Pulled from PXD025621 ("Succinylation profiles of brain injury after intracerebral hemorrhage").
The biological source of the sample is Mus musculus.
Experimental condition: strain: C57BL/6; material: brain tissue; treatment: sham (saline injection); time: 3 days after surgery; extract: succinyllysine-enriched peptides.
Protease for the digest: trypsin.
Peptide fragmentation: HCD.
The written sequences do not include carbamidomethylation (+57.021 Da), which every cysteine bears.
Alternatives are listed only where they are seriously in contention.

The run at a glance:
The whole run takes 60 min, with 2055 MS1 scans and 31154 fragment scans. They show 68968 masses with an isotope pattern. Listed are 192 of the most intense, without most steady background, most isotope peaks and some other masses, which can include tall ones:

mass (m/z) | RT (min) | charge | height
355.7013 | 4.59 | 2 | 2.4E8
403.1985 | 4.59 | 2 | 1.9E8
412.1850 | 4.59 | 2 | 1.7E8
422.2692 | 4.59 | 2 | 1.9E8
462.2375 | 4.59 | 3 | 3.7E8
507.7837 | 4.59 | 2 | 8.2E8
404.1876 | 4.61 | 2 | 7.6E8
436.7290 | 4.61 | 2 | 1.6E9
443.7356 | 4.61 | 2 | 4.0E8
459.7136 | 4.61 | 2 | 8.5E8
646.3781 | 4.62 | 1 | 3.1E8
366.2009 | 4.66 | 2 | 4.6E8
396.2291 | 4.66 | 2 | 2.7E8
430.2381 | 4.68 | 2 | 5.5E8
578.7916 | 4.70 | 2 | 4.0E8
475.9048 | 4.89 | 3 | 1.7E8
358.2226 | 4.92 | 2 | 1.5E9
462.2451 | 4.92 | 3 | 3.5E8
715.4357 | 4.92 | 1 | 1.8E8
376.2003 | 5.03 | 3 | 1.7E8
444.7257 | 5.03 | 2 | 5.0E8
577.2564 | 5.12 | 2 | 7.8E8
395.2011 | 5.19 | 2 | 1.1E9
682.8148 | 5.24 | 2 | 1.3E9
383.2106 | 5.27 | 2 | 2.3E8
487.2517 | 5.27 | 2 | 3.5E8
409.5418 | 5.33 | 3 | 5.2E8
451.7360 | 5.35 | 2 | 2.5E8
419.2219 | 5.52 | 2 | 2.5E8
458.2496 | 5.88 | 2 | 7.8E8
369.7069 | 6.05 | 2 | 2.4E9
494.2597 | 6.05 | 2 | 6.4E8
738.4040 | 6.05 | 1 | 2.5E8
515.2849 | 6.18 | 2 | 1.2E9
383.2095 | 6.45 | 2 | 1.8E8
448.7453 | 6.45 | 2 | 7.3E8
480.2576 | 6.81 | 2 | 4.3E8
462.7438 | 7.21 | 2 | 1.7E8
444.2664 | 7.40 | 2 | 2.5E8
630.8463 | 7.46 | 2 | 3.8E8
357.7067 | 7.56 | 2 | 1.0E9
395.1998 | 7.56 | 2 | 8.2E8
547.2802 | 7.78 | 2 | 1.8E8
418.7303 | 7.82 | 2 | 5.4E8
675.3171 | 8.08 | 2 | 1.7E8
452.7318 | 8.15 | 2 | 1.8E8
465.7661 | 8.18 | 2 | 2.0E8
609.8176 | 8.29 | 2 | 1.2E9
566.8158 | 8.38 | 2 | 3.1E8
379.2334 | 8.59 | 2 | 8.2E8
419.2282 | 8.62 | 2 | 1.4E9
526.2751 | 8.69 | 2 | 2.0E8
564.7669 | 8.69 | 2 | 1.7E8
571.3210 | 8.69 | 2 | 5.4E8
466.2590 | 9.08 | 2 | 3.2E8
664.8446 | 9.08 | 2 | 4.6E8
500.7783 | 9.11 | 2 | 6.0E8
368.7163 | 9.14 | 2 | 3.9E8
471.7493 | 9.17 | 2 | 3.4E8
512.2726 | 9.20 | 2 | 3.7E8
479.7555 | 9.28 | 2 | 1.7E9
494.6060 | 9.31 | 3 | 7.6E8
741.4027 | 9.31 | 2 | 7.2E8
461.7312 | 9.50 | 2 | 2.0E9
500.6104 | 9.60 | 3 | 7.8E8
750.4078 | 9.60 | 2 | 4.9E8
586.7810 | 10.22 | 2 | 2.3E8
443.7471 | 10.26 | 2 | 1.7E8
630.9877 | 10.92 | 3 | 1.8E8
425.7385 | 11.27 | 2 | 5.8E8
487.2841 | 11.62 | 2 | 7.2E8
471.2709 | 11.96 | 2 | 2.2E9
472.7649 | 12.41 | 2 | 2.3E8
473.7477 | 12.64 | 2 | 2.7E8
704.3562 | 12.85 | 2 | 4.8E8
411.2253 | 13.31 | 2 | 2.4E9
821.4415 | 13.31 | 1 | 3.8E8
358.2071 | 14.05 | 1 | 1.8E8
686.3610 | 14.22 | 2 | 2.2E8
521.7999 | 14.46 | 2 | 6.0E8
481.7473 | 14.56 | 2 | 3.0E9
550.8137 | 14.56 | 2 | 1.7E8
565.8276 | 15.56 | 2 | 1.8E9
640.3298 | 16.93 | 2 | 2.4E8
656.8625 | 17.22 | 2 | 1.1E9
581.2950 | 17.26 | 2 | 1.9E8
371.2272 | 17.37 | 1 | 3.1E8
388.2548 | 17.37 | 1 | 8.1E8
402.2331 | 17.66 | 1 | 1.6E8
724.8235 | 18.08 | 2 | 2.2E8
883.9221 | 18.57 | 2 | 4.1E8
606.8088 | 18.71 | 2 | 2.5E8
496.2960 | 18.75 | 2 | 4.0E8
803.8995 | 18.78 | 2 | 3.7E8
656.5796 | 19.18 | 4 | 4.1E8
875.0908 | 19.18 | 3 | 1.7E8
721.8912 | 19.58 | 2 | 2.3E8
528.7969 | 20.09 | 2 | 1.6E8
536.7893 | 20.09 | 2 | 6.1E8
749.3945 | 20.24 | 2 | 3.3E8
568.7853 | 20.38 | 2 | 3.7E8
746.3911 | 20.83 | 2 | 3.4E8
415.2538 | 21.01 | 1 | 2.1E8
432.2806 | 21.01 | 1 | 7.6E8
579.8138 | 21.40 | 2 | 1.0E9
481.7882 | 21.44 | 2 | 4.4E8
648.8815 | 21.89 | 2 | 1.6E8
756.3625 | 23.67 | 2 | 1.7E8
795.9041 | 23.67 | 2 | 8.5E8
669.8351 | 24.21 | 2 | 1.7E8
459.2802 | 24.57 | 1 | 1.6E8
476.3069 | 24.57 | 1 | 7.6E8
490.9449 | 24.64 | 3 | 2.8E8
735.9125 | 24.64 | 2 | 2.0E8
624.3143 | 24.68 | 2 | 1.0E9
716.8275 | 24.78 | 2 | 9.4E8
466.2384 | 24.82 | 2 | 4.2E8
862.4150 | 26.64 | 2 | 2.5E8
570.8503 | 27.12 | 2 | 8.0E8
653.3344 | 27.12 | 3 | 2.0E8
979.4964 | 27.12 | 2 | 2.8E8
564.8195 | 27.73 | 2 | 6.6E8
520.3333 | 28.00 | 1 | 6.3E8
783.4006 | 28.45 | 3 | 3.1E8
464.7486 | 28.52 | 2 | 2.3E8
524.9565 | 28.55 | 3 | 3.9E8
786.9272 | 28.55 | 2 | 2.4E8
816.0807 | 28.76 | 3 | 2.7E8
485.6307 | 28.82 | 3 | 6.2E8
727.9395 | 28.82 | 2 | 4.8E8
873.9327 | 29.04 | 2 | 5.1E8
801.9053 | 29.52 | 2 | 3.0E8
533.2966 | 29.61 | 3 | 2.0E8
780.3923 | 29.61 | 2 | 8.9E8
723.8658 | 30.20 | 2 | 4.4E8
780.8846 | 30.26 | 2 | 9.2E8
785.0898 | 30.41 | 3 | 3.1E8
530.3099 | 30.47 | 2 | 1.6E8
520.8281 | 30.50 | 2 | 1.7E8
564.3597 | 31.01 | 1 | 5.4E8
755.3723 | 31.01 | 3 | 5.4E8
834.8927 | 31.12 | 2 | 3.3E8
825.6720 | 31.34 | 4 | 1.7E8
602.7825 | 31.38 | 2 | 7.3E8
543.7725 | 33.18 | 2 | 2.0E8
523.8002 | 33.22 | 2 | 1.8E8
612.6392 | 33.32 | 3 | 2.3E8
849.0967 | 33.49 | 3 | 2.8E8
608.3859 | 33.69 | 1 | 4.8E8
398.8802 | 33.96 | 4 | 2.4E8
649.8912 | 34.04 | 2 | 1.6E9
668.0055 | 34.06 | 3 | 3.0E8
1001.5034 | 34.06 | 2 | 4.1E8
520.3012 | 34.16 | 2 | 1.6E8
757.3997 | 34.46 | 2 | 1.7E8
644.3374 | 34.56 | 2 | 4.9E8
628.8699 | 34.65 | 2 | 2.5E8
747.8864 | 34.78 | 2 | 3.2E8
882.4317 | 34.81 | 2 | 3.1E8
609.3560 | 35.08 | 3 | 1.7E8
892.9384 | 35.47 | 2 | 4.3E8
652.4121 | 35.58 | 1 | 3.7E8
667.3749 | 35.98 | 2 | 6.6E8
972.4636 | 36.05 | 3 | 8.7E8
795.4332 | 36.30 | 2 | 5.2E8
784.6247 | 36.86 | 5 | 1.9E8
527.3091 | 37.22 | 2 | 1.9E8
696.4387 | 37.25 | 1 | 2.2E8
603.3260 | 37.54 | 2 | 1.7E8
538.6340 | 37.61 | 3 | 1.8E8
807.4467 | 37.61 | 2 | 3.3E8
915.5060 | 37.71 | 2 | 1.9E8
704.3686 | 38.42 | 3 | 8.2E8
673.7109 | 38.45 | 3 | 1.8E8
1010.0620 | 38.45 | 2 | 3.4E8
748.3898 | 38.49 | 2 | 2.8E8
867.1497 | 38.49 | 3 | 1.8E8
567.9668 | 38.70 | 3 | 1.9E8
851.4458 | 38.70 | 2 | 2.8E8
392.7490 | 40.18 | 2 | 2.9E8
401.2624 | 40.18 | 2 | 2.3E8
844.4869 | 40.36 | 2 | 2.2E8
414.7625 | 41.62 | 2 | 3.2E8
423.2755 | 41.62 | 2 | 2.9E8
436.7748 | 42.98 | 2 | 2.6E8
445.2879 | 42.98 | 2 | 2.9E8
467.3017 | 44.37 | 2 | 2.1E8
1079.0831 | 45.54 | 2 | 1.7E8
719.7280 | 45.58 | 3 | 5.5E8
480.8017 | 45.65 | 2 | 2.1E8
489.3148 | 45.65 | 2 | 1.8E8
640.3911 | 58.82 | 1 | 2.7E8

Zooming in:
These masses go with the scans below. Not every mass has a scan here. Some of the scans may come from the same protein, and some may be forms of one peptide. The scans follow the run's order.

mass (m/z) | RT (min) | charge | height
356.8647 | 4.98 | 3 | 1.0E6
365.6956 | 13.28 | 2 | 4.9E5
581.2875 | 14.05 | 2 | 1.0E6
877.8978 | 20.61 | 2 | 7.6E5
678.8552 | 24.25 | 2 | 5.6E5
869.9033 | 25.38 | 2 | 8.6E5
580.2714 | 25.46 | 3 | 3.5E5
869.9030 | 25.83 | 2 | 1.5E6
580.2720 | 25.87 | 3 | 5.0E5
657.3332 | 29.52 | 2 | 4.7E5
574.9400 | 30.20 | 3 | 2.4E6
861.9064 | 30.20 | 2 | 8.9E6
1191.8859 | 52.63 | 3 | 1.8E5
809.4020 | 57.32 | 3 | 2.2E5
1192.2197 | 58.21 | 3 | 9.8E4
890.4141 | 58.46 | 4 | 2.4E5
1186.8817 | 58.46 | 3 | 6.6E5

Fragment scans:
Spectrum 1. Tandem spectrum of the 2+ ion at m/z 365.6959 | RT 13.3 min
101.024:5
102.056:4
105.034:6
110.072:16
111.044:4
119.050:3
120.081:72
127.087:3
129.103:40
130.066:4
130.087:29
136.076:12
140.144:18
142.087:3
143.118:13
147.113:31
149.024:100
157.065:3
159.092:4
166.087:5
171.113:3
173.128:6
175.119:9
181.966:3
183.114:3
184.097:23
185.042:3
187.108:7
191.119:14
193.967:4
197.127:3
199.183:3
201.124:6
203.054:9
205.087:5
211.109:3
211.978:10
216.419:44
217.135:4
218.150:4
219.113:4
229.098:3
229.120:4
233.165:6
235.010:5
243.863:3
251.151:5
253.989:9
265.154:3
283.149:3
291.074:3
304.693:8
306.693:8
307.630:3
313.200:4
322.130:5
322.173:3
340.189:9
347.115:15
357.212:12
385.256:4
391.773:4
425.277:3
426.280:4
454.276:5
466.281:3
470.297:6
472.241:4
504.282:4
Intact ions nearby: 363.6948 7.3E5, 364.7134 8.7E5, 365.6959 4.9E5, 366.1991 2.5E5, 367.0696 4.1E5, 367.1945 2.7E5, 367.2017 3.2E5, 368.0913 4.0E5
Potential peptides: no peptide assigned

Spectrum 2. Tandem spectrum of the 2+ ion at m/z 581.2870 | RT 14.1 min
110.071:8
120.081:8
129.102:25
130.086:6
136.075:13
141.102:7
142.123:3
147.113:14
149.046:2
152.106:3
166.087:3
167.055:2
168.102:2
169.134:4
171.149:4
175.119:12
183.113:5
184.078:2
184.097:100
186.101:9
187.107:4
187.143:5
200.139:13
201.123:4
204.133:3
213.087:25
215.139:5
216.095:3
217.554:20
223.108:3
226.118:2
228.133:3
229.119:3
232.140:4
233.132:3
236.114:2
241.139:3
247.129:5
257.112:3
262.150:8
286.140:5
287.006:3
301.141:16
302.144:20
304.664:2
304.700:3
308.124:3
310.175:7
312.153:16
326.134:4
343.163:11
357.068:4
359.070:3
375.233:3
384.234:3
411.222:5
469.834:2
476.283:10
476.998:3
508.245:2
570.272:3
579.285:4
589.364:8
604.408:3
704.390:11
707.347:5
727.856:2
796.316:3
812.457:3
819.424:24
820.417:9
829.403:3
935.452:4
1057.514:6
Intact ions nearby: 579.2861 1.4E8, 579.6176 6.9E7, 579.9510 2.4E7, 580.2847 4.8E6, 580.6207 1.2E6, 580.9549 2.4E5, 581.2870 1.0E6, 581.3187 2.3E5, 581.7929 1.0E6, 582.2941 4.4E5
Potential peptides: {"NK(+100.02)DDLTLSR": 0.90}
Protein: Microtubule-associated protein 2 (Map2, P20357)
Peak assignments:
y_7 819.424
y_1 175.119
b_2 343.163
y_6 704.390
y_4 476.283
y_5 589.364
y_2 262.150
b_2-NH3 326.134
y_3 375.233

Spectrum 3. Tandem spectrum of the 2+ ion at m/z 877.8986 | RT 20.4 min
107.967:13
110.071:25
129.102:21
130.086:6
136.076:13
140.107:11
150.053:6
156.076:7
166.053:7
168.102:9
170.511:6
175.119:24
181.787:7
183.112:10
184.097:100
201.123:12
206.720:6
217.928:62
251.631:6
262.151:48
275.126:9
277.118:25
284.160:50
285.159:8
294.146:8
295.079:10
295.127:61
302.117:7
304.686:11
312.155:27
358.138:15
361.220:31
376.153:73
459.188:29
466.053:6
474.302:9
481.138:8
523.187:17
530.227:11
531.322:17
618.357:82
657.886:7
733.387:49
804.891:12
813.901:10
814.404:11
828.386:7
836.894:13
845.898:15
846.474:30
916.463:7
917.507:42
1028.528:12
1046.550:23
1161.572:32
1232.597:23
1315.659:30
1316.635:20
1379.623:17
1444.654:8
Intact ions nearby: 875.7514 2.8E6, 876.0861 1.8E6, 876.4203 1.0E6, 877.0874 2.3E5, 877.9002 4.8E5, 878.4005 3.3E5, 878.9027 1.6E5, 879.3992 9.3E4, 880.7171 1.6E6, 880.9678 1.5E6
Potential peptides: {"K(+100.02)M(+15.99)M(+15.99)ADEALDSGLVSR": 0.99}
Protein: Delta(3,5)-Delta(2,4)-dienoyl-CoA isomerase, mitochondrial (Ech1, O35459)
Peak assignments:
y_6 618.357
b_2 376.153
y_7 733.387
y_2 262.151
y_9 917.507
y_11 1161.572
y_3 361.220
y_8 846.474
b_3-CH4SO 459.188
b_2-CH4SO 312.155
y_1 175.119
y_10 1046.550
y_12 1232.597
y_13 1379.623
y_5 531.322
b_3 523.187
precursor-CH4SO²⁺ 845.898
b_2-H2O 358.138
a_1 201.123
y_10-H2O 1028.528
b_4-CH4SO 530.227
int. M(+15.99)M(+15.99) 295.079
y_4 474.302
int. M(+15.99)M(+15.99)AD 481.138

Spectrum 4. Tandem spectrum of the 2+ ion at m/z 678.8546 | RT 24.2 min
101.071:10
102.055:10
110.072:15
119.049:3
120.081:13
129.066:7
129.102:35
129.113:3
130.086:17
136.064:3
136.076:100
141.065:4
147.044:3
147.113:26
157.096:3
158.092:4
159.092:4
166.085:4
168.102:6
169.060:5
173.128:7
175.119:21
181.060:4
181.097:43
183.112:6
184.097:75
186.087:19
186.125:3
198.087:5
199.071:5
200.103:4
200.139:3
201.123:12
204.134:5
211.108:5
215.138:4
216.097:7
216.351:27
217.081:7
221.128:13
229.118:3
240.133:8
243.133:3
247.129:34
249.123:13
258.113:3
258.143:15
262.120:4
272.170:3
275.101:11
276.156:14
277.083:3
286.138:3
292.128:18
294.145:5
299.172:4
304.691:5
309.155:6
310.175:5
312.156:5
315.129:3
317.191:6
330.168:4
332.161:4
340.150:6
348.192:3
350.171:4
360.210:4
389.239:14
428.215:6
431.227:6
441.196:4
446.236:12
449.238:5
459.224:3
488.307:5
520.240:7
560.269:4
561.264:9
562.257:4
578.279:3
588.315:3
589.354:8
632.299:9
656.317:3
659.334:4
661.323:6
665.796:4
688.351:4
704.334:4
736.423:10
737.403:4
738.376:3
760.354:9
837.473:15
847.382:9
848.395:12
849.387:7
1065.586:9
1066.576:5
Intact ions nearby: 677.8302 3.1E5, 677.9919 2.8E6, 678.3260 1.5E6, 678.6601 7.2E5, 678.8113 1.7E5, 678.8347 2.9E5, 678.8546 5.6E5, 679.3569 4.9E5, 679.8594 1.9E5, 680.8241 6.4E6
Potential peptides: {"YQK(+100.02)TFTVIEK": 0.99}
Protein: Delta(3,5)-Delta(2,4)-dienoyl-CoA isomerase, mitochondrial (Ech1, O35459)
Peak assignments:
imm. Y 136.076
y_1-H2O 129.102
y_1 147.113
b_2 292.128
y_1-NH3 130.086
y_2-H2O 258.143
y_7 837.473
y_3 389.239
y_2 276.156
imm. F 120.081
b_2-NH3 275.101
imm. E 102.055
imm. Q 101.071
y_6 736.423
y_8 1065.586
y_5 589.354
b_3 520.240
y_4 488.307
int. TFTV 449.238
int. TFT 350.171
int. TFT-H2O 332.161
y_9-H2O²⁺ 588.315
int. K(+100.02)TFT 578.279
int. FTV 348.192

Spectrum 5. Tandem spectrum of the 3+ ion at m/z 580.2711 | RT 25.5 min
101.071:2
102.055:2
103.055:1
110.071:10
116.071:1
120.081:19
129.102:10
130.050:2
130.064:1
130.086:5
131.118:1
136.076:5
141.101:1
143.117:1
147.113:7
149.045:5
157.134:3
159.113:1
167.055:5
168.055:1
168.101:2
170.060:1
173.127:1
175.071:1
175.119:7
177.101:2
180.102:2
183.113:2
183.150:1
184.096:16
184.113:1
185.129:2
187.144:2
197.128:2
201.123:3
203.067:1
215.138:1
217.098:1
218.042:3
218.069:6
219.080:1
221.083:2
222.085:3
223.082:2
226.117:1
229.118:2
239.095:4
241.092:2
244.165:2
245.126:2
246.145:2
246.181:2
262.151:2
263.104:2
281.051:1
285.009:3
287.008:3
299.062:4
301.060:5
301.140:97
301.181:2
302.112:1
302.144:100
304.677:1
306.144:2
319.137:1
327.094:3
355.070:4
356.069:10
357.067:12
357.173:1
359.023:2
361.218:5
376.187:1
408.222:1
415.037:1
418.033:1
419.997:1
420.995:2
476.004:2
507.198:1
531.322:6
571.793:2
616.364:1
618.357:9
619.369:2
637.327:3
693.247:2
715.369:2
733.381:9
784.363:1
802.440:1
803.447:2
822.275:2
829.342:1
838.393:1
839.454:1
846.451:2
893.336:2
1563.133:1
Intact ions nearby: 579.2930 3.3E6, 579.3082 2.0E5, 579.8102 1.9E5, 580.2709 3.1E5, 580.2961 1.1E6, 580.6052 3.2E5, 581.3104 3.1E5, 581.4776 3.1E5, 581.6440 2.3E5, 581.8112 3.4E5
Relative to scan 3, the neutral mass is about 15.99 Da lighter. The peaks in common include scan 3's y_1, y_2, y_3, y_5, y_6 and y_7. Moved by the same mass: scan 3's b_3 to 507.198.
Potential peptides: {"K(+100.02)MM(+15.99)ADEALDSGLVSR": 0.50, "K(+100.02)M(+15.99)MADEALDSGLVSR": 0.40}
The peaks do not settle the modification site.
Protein: Delta(3,5)-Delta(2,4)-dienoyl-CoA isomerase, mitochondrial (Ech1, O35459)
Peak assignments (best match):
y_6 618.357
y_7 733.381
y_1 175.119
y_5 531.322
y_3 361.218
a_1 201.123
y_7-H2O 715.369
y_2 262.151
b_7 893.336
y_2-NH3 245.126
imm. E 102.055
b_5 693.247
b_3 507.198
b_7-CH4SO 829.342

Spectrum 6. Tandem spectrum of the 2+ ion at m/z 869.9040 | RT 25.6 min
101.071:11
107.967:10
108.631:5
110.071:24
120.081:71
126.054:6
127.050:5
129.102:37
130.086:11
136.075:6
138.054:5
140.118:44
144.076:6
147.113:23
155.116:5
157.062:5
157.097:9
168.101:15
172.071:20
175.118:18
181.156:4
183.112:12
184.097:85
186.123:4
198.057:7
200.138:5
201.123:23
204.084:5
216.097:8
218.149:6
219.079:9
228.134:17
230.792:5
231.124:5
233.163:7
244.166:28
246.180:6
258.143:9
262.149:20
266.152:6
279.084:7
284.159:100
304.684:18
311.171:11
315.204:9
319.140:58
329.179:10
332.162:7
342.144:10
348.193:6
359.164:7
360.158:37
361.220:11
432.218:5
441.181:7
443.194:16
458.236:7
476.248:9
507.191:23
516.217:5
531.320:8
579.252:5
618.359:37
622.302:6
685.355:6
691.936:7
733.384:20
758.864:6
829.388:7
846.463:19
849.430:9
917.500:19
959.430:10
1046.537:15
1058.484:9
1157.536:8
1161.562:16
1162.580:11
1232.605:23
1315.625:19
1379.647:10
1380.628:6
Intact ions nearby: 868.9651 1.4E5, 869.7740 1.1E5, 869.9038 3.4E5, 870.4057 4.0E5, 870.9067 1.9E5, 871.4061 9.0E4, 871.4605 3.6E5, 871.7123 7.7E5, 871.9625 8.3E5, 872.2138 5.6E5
Against scan 3, the neutral mass is about 15.99 Da lighter. Recurring here: scan 3's y_6, y_7, y_8, y_9, y_10, y_11, y_12 and y_13. Moved by the same mass: scan 3's b_2 to 360.158, b_3 to 507.191.
Potential peptides: {"K(+100.02)MM(+15.99)ADEALDSGLVSR": 0.99}
Protein: Delta(3,5)-Delta(2,4)-dienoyl-CoA isomerase, mitochondrial (Ech1, O35459)
Peak assignments:
b_2 360.158
y_6 618.359
b_3 507.191
a_1 201.123
y_12 1232.605
y_2 262.149
y_7 733.384
y_9 917.500
y_8 846.463
y_1 175.118
b_3-CH4SO 443.194
y_11 1161.562
y_10 1046.537
y_3 361.220
b_2-H2O 342.144
y_13 1379.647
int. SGL 258.143
y_5 531.320
a_2 332.162

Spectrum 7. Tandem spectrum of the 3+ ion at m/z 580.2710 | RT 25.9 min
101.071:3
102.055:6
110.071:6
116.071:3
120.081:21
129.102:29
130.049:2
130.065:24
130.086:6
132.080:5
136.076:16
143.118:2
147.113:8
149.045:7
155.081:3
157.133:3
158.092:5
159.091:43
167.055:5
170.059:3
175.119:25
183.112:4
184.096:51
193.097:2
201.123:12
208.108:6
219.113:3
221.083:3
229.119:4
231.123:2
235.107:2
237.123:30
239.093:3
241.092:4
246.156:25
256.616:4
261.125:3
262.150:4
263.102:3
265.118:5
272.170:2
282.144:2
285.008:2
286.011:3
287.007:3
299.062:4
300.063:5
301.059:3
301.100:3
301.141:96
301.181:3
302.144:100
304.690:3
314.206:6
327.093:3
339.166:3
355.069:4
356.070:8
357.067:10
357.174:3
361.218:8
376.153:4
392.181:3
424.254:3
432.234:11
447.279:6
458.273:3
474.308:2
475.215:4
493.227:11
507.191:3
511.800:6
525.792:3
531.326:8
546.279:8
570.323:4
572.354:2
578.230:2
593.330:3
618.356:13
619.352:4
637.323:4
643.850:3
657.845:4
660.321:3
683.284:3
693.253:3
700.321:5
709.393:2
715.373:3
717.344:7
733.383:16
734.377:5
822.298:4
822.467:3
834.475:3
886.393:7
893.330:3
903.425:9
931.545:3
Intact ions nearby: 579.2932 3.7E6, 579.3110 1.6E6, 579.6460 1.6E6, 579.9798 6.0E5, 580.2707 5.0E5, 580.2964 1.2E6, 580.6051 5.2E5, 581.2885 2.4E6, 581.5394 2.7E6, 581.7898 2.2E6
Same neutral mass as scan 6, in a different charge state and at about the same time. A modification may sit on another residue here, which would move the fragments between the two sites. The peaks in common include that scan's b_3, y_1, y_2, y_3, y_5, y_6 and y_7.
Potential peptides: {"K(+100.02)M(+15.99)MADEALDSGLVSR": 0.75, "K(+100.02)MM(+15.99)ADEALDSGLVSR": 0.10}
The peaks do not settle the modification site.
Protein: Delta(3,5)-Delta(2,4)-dienoyl-CoA isomerase, mitochondrial (Ech1, O35459)
Peak assignments (best match):
y_1 175.119
y_7 733.383
y_6 618.356
a_1 201.123
y_3 361.218
y_5 531.326
imm. E 102.055
y_1-NH3 158.092
y_2 262.150
b_6 822.298
b_2 376.153
b_3 507.191
b_7 893.330
y_7-H2O 715.373
b_5 693.253
b_4 578.230
y_4 474.308

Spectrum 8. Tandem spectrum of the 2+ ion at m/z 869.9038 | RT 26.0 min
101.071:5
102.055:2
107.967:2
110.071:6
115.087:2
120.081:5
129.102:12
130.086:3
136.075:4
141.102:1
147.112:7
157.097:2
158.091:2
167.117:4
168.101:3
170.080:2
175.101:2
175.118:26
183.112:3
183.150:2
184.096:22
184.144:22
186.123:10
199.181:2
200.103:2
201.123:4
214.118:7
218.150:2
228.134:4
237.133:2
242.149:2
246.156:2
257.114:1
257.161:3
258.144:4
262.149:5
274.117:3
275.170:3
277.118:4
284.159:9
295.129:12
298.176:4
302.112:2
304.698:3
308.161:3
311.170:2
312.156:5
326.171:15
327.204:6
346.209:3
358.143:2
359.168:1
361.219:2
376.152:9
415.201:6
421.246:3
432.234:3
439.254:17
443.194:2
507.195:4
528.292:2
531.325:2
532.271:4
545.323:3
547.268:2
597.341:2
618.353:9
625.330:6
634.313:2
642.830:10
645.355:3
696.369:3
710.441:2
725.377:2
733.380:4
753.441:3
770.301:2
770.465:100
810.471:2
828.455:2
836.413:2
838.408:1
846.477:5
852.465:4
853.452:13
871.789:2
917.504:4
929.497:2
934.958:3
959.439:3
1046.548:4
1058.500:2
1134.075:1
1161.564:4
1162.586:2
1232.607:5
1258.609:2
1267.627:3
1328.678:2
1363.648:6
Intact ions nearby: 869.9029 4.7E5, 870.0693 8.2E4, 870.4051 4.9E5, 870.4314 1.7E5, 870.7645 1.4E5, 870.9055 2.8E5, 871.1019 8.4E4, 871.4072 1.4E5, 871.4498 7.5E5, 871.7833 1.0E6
Same precursor as scan 6 and at about the same time. A modification may sit on another residue here, which would move the fragments between the two sites. Shared peaks include that scan's y_5, y_6, y_7, y_8, y_9, y_10, y_11 and y_12.
Potential peptides: {"K(+100.02)M(+15.99)MADEALDSGLVSR": 0.99}
Protein: Delta(3,5)-Delta(2,4)-dienoyl-CoA isomerase, mitochondrial (Ech1, O35459)
Peak assignments:
y_1 175.118
b_2 376.152
y_6 618.353
y_13 1363.648
y_12 1232.607
y_2 262.149
y_8 846.477
b_2-CH4SO 312.156
y_11 1161.564
y_7 733.380
y_9 917.504
a_1 201.123
y_10 1046.548
b_3 507.195
b_3-CH4SO 443.194
b_2-H2O 358.143
y_1-NH3 158.091
y_5 531.325
imm. E 102.055
y_3 361.219
y_8-H2O 828.455

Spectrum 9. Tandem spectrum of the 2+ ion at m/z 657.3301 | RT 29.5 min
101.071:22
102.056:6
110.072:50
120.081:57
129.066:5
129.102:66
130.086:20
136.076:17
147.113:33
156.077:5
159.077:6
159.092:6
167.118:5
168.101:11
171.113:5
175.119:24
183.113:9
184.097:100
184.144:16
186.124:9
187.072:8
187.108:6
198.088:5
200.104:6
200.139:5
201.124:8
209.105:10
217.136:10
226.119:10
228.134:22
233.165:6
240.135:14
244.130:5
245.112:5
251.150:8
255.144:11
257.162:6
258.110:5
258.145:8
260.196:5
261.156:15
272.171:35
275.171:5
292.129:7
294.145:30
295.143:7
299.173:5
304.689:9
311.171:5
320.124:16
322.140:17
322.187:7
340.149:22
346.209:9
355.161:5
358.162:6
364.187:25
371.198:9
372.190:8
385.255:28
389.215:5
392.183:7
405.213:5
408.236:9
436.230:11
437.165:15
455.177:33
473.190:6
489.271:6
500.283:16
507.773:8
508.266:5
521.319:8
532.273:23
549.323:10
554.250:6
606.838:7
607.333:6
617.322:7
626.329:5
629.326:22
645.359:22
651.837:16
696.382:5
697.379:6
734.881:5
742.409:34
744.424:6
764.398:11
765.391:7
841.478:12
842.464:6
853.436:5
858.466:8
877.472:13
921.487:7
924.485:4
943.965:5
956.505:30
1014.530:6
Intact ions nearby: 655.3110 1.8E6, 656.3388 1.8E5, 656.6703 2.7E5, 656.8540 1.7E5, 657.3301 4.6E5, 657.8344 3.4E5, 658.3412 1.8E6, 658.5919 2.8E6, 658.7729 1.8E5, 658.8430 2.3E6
Potential peptides: {"EK(+100.02)DVLEDIPR": 0.99}
Protein: Microtubule-associated protein 2 (Map2, P20357)
Peak assignments:
y_2 272.171
y_6 742.409
b_3-H2O 455.177
y_8 956.505
y_3 385.255
y_1 175.119
b_2-H2O 340.149
y_5 629.326
y_4 500.283
y_7 841.478
y_2-NH3 255.144
b_2 358.162
a_1 102.056
b_4-H2O 554.250
b_3 473.190

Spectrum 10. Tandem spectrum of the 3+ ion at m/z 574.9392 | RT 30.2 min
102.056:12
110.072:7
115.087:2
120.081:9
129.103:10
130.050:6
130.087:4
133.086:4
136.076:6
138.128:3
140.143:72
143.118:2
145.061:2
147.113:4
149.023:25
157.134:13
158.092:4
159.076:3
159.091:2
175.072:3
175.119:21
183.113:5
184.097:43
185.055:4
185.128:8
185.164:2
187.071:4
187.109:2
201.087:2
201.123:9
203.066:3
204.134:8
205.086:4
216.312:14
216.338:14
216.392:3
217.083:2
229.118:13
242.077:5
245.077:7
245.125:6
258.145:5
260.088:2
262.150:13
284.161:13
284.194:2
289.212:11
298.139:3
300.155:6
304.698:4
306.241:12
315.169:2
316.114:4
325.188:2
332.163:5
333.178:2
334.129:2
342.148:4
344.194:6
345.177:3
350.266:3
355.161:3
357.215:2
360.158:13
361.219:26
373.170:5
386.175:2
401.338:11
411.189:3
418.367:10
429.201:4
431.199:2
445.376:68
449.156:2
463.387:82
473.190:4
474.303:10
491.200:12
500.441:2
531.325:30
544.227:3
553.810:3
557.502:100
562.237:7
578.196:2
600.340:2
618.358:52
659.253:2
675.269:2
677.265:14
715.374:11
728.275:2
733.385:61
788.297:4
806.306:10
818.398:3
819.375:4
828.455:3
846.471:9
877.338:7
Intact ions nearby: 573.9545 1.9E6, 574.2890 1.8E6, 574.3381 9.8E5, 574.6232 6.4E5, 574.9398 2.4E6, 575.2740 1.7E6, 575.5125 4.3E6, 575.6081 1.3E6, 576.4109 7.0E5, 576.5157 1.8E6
Compared with scan 8, this peptide measures about 16.00 Da lighter. The peaks in common include scan 8's y_1, y_2, y_3, y_5, y_6, y_7 and y_8. Moved by the same mass: that scan's b_2 to 360.158, b_3 to 491.200.
Potential peptides: {"K(+100.02)MMADEALDSGLVSR": 0.99}
Protein: Delta(3,5)-Delta(2,4)-dienoyl-CoA isomerase, mitochondrial (Ech1, O35459)
Peak assignments:
y_7 733.385
y_6 618.358
y_5 531.325
y_3 361.219
y_1 175.119
b_5 677.265
y_2 262.150
b_2 360.158
b_3 491.200
imm. E 102.056
y_7-H2O 715.374
b_6 806.306
y_4 474.303
a_1 201.123
y_8 846.471
b_7 877.338
b_4 562.237
y_2-NH3 245.125
int. ALD 300.155
y_3-NH3 344.194
int. DSG-H2O 242.077
a_2 332.163
int. LDSG 373.170
int. SGL 258.145
int. ADE 316.114
int. DEAL 429.201
y_1-NH3 158.092
b_6-H2O 788.297
b_2-H2O 342.148
b_3-H2O 473.190
b_4-H2O 544.227
y_8-H2O 828.455
int. DSG 260.088
b_5-H2O 659.253
y_6-H2O 600.340
int. MMAD 449.156
int. SGLV 357.215

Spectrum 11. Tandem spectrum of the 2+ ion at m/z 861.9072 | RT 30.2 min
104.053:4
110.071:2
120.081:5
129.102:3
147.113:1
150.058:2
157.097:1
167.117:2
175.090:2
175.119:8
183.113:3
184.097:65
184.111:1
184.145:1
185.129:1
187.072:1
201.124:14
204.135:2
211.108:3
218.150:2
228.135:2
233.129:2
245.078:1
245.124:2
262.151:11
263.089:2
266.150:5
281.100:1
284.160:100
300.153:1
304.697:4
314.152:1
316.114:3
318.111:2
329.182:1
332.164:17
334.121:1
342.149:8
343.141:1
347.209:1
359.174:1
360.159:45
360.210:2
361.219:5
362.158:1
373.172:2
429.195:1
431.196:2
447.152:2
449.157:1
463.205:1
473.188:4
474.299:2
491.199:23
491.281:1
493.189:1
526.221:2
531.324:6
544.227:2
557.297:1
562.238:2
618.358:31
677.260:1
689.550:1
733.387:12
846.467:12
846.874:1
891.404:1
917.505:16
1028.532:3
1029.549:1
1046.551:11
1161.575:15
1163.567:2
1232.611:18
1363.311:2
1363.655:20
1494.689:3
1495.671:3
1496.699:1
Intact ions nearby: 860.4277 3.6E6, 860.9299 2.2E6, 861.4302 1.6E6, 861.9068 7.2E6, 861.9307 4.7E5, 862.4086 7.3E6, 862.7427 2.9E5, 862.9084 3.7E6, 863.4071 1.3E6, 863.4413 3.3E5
Same neutral mass as scan 10, at another charge and at about the same time. Recurring here: scan 10's y_1, y_2, y_3, y_4, y_5, y_6, y_7 and y_8.
Potential peptides: {"K(+100.02)MMADEALDSGLVSR": 0.99}
Protein: Delta(3,5)-Delta(2,4)-dienoyl-CoA isomerase, mitochondrial (Ech1, O35459)
Peak assignments:
b_2 360.159
y_6 618.358
b_3 491.199
y_13 1363.655
y_12 1232.611
a_2 332.164
y_9 917.505
y_11 1161.575
a_1 201.124
y_7 733.387
y_8 846.467
y_10 1046.551
y_2 262.151
y_1 175.119
b_2-H2O 342.149
y_5 531.324
y_3 361.219
b_3-H2O 473.188
imm. M 104.053
y_14 1494.689
int. ADE 316.114
y_10-H2O 1028.532
int. MAD 318.111
y_4 474.299
b_4 562.238
b_4-H2O 544.227
y_2-NH3 245.124
int. MM 263.089
int. LDSG 373.172
int. MADE 447.152
b_5 677.260
int. ALD 300.153
a_3 463.205
int. DEAL 429.195
int. AD 187.072
int. DE 245.078
int. AL 185.129

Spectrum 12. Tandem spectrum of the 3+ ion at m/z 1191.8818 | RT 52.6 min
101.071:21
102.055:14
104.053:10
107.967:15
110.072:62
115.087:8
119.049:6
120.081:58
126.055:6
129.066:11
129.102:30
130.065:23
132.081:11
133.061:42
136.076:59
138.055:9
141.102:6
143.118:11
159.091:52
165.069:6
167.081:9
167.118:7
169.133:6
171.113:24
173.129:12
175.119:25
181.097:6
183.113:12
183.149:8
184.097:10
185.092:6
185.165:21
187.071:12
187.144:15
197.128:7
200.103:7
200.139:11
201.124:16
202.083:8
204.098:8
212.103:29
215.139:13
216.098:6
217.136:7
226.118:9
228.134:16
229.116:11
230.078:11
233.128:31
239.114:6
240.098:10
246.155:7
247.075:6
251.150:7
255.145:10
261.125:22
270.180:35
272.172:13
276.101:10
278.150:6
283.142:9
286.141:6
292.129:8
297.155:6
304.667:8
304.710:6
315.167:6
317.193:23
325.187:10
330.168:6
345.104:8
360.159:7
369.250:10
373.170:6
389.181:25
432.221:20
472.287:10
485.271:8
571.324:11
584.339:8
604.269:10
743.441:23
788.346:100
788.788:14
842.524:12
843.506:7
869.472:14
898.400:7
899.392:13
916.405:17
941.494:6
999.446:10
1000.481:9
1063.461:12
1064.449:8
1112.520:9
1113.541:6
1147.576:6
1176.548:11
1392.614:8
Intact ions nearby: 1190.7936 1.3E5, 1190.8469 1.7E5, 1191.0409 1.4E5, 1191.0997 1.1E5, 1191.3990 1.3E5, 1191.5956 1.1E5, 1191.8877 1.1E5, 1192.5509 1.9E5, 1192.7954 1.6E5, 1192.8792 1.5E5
Potential peptides: {"AVVVSGAGK(+100.02)MFTSGIDLMDMASELM(+15.99)QPSGDDAAR": 0.90}
Protein: Delta(3,5)-Delta(2,4)-dienoyl-CoA isomerase, mitochondrial (Ech1, O35459)
Peak assignments:
y_8 788.346
imm. F 120.081
b_3 270.180
y_1 175.119
b_2 171.113
y_3 317.193
imm. Q 101.071
y_4 432.221
y_9 916.405
imm. E 102.055
b_9 869.472
y_9-NH3 899.392
y_10 1063.461
y_11 1176.548
a_2 143.118
y_10-CH4SO 999.446
imm. M 104.053
y_6 604.269
b_4 369.250
b_7 584.339
y_13 1392.614
y_2 246.155
int. DLM 360.159
y_9-H2O 898.400
int. VSGA 315.167
int. GID 286.141
b_11 1147.576
int. SGA 216.098
int. SEL 330.168
int. SGID 373.170

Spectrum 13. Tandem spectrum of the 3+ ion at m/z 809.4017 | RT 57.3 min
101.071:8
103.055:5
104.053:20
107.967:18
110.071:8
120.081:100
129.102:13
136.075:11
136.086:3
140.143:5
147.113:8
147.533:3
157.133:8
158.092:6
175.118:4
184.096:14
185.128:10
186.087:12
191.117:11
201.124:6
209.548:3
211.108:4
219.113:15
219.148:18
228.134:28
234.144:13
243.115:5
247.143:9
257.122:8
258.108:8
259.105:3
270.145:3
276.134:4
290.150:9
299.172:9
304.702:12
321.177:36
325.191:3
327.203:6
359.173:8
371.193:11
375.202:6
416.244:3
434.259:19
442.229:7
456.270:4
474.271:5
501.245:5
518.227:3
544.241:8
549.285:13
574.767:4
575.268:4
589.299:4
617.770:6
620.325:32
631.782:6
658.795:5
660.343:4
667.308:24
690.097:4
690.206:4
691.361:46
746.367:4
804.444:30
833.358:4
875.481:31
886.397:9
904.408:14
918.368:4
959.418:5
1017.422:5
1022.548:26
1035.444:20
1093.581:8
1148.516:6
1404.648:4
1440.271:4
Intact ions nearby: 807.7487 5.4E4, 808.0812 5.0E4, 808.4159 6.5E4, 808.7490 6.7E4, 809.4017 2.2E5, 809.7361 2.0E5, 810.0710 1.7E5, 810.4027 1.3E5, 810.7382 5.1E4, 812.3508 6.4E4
Potential peptides: {"VFQDK(+100.02)DAMLNAAFALAADISSK": 0.99}
Protein: Delta(3,5)-Delta(2,4)-dienoyl-CoA isomerase, mitochondrial (Ech1, O35459)
Peak assignments:
imm. F 120.081
y_7 691.361
y_3 321.177
y_6 620.325
y_9 875.481
y_8 804.444
int. LN 228.134
y_10 1022.548
b_11²⁺ 667.308
b_8 1035.444
imm. M 104.053
y_4 434.259
a_2 219.148
int. AF 219.113
b_7 904.408
y_1-H2O 129.102
y_2 234.144
y_5 549.285
int. NA 186.087
int. LAAD 371.193
int. AF-CO 191.117
int. AL 185.128
int. LNA 299.172
b_2 247.143
b_7-H2O 886.397
int. AAF 290.150
int. MLN 359.173
int. NAA 257.122
imm. Q 101.071
int. AL-CO 157.133
y_1 147.113
int. AAD 258.108
y_11 1093.581
b_9 1148.516
b_3 375.202
int. NA-CO 158.092
b_10²⁺ 631.782
int. IS 201.124
int. ALAA 327.203
b_11-NH3²⁺ 658.795
b_8-H2O 1017.422
b_9²⁺ 13C 575.268
b_6 833.358
b_12 1404.648
int. FQ 276.134
b_9²⁺ 574.767
b_8²⁺ 518.227
y_4-H2O 416.244

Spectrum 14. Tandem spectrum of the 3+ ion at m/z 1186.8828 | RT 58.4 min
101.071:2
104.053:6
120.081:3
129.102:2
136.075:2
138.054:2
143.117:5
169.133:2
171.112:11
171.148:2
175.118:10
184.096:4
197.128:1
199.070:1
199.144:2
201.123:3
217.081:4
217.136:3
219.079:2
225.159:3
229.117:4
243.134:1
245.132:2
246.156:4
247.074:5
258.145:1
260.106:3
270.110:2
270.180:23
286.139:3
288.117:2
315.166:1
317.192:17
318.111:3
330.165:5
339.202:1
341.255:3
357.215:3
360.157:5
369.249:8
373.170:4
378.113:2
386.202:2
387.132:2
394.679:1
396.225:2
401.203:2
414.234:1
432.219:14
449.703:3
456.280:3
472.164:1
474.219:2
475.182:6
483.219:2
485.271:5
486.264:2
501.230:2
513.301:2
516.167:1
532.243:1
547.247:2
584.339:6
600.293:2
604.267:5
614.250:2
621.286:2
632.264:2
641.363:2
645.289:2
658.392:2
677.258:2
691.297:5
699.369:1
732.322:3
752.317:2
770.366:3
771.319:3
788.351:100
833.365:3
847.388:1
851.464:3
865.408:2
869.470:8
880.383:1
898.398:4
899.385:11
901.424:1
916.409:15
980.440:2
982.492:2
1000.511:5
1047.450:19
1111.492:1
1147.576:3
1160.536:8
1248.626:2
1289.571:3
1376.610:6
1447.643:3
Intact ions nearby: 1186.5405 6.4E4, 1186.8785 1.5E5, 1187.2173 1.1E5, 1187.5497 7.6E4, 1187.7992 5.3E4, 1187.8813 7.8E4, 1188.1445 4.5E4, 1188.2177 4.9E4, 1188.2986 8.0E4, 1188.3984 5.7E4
Potential peptides: {"AVVVSGAGK(+100.02)MFTSGIDLMDMASELMQPSGDDAAR at M+1": 0.90}
Protein: Delta(3,5)-Delta(2,4)-dienoyl-CoA isomerase, mitochondrial (Ech1, O35459)
Peak assignments:
y_8 788.351
b_3 270.180
y_10 1047.450
y_3 317.192
y_9 916.409
y_4 432.219
y_9-NH3 899.385
b_2 171.112
y_1 175.118
b_9 869.470
y_11 1160.536
b_4 369.249
y_13 1376.610
imm. M 104.053
b_7 584.339
int. DLMD 475.182
int. SEL 330.165
y_7 691.297
int. MD 247.074
y_6 604.267
int. K(+100.02)M 360.157
a_2 143.117
b_10 1000.511
y_9-H2O 898.398
int. ID 229.117
int. SE 217.081
y_2 246.156
int. SGID 373.170
b_5 456.280
int. ID-CO 201.123
b_11 1147.576
int. GK(+100.02) 286.139
y_8-NH3 771.319
int. MQ 260.106
y_9-H2O²⁺ 449.703
imm. F 120.081
a_4 341.255
y_12 1289.571
int. LM-CO 217.136
int. DMA 318.111
y_14 1447.643
b_9-H2O 851.464
b_8 641.363
b_6 513.301
int. LM 245.132
b_12 1248.626
y_12²⁺ 645.289
int. ASE-H2O 270.110
int. VV-CO 171.148
y_5 547.247
imm. Q 101.071
int. MD-CO 219.079
int. ASE 288.117
int. ASEL 401.203
int. MDM 378.113
b_10-H2O 982.492
int. VV 199.144
int. EL 243.134
y_8²⁺ 394.679
int. VSGA 315.166
int. PSGDD 472.164
int. SE-H2O 199.070
int. SGI 258.145

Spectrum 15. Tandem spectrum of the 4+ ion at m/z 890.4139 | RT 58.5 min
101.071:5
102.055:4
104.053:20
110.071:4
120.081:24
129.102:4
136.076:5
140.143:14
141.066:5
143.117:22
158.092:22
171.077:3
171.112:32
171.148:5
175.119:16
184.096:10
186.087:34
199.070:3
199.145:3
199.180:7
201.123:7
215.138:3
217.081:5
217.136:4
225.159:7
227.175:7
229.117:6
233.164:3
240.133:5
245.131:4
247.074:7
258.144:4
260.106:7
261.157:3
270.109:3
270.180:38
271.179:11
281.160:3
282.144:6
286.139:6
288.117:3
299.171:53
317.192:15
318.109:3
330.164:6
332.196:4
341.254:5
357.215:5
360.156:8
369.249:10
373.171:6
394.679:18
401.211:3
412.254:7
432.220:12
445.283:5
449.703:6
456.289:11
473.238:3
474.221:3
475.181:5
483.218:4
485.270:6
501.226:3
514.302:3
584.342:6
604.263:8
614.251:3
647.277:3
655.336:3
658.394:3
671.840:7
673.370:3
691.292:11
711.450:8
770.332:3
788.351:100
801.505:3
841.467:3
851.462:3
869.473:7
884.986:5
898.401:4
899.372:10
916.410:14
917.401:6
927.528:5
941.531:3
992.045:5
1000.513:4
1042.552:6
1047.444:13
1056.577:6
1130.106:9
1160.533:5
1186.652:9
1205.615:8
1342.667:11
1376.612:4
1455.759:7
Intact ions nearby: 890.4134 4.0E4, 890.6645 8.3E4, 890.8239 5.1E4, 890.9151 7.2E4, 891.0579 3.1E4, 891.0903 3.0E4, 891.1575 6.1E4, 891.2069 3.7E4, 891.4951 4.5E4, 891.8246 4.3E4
Potential peptides: {"AVVVSGAGK(+100.02)MFTSGIDLMDMASELMQPSGDDAAR at M+1": 0.90}
Protein: Delta(3,5)-Delta(2,4)-dienoyl-CoA isomerase, mitochondrial (Ech1, O35459)
Peak assignments:
y_8 788.351
b_3 270.180
int. GAG 186.087
b_2 171.112
imm. F 120.081
a_2 143.117
y_1-NH3 158.092
imm. M 104.053
y_8²⁺ 394.679
y_1 175.119
y_3 317.192
y_9 916.410
y_10 1047.444
y_4 432.220
y_7 691.292
b_4 369.249
y_9-NH3 899.372
y_6 604.263
int. K(+100.02)M 360.156
int. MD 247.074
int. ID-CO 201.123
int. MQ 260.106
b_9 869.473
y_9-H2O²⁺ 449.703
int. SEL 330.164
int. ID 229.117
int. GK(+100.02) 286.139
b_7 584.342
int. SGID 373.171
int. SE 217.081
int. VV-CO 171.148
y_11 1160.533
int. SGI-H2O 240.133
a_4 341.254
int. DLMD 475.181
imm. Q 101.071
b_10 1000.513
y_13 1376.612
imm. E 102.055
int. LM-CO 217.136
int. SGI 258.144
int. LM 245.131
y_9-H2O 898.401
int. VV 199.145
b_9-H2O 851.462
int. DMA 318.109
int. SE-H2O 199.070
y_8-H2O 770.332
int. IDLM 473.238
int. ASE-H2O 270.109
int. ASE 288.117

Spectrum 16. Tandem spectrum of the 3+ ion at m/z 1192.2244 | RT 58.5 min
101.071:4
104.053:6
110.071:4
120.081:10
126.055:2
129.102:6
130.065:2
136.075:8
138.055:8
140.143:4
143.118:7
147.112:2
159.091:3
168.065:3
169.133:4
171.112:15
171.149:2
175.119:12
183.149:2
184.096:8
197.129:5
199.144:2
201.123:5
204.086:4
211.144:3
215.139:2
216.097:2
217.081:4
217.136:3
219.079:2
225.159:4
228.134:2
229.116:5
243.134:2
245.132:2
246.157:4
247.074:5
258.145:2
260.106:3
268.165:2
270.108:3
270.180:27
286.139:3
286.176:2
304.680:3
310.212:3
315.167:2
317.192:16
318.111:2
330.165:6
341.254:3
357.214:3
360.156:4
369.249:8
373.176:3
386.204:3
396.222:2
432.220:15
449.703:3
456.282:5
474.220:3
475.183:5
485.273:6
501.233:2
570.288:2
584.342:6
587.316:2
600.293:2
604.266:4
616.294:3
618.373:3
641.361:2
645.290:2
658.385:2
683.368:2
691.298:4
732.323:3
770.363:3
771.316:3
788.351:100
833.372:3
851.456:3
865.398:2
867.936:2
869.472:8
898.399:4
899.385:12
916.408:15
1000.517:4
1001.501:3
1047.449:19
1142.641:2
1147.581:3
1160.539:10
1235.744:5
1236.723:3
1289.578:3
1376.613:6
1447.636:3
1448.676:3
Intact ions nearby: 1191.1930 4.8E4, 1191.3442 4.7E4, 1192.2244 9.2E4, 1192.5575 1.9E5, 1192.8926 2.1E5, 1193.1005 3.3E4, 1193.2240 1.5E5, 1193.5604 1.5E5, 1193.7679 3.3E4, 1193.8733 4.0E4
Potential peptides: {"AVVVSGAGK(+100.02)MFTSGIDLMDM(+15.99)ASELMQPSGDDAAR at M+1": 0.45, "AVVVSGAGK(+100.02)MFTSGIDLM(+15.99)DMASELMQPSGDDAAR at M+1": 0.40}
The peaks do not settle the modification site.
Protein: Delta(3,5)-Delta(2,4)-dienoyl-CoA isomerase, mitochondrial (Ech1, O35459)
Peak assignments (best match):
y_8 788.351
b_3 270.180
y_10 1047.449
y_3 317.192
y_9 916.408
b_2 171.112
y_4 432.220
y_9-NH3 899.385
y_1 175.119
imm. F 120.081
y_11 1160.539
b_4 369.249
b_9 869.472
a_2 143.118
y_13 1376.613
b_7 584.342
imm. M 104.053
int. SEL 330.165
int. ID 229.116
int. ID-CO 201.123
b_5 456.282
int. MD 247.074
int. DLMD 475.183
y_6 604.266
y_7 691.298
imm. Q 101.071
int. SE 217.081
b_10 1000.517
y_9-H2O 898.399
y_2 246.157
int. K(+100.02)M 360.156
a_4 341.254
y_8-NH3 771.316
int. GK(+100.02) 286.139
y_9-H2O²⁺ 449.703
b_11 1147.581
y_14 1447.636
b_9-H2O 851.456
y_12 1289.578
int. MQ 260.106
int. LM-CO 217.136
int. VV 199.144
b_8 641.361
int. VV-CO 171.149
int. EL-CO 215.139
int. LM 245.132
int. VVS-H2O 268.165
int. SGI 258.145
int. EL 243.134
int. M(+15.99)A 219.079
y_12²⁺ 645.290
int. SGA 216.097
int. VSGA 315.167
int. VVS 286.176

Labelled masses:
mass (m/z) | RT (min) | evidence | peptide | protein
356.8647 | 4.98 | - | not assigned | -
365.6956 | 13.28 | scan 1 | not assigned | -
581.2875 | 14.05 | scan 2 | NK(+100.02)DDLTLSR | Map2
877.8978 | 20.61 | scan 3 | K(+100.02)M(+15.99)M(+15.99)ADEALDSGLVSR | Ech1
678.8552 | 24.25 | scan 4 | YQK(+100.02)TFTVIEK | Ech1
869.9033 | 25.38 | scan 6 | K(+100.02)MM(+15.99)ADEALDSGLVSR | Ech1
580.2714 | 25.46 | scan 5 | K(+100.02)MM(+15.99)ADEALDSGLVSR (site uncertain) | Ech1
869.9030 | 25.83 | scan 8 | K(+100.02)M(+15.99)MADEALDSGLVSR | Ech1
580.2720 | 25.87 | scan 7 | K(+100.02)M(+15.99)MADEALDSGLVSR (site uncertain) | Ech1
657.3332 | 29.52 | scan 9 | EK(+100.02)DVLEDIPR | Map2
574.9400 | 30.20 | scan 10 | K(+100.02)MMADEALDSGLVSR | Ech1
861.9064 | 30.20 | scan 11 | K(+100.02)MMADEALDSGLVSR | Ech1
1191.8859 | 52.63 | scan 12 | AVVVSGAGK(+100.02)MFTSGIDLMDMASELM(+15.99)QPSGDDAAR | Ech1
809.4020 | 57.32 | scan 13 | VFQDK(+100.02)DAMLNAAFALAADISSK | Ech1
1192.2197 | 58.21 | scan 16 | AVVVSGAGK(+100.02)MFTSGIDLMDM(+15.99)ASELMQPSGDDAAR at M+1 (site uncertain) | Ech1
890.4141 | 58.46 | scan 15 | AVVVSGAGK(+100.02)MFTSGIDLMDMASELMQPSGDDAAR at M+1 | Ech1
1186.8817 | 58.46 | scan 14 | AVVVSGAGK(+100.02)MFTSGIDLMDMASELMQPSGDDAAR at M+1 | Ech1

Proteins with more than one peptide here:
- Scans 2 and 9: 2 peptides of Microtubule-associated protein 2 (Map2, P20357). These scans cover residues 292-301 and 678-686 of its 1828 residues.
- Scans 3, 4, 5, 6, 7, 8, 10, 11, 12, 13, 14, 15 and 16: 4 peptides of Delta(3,5)-Delta(2,4)-dienoyl-CoA isomerase, mitochondrial (Ech1, O35459). These scans cover residues 103-136, 148-157 and 230-266 of its 327 residues.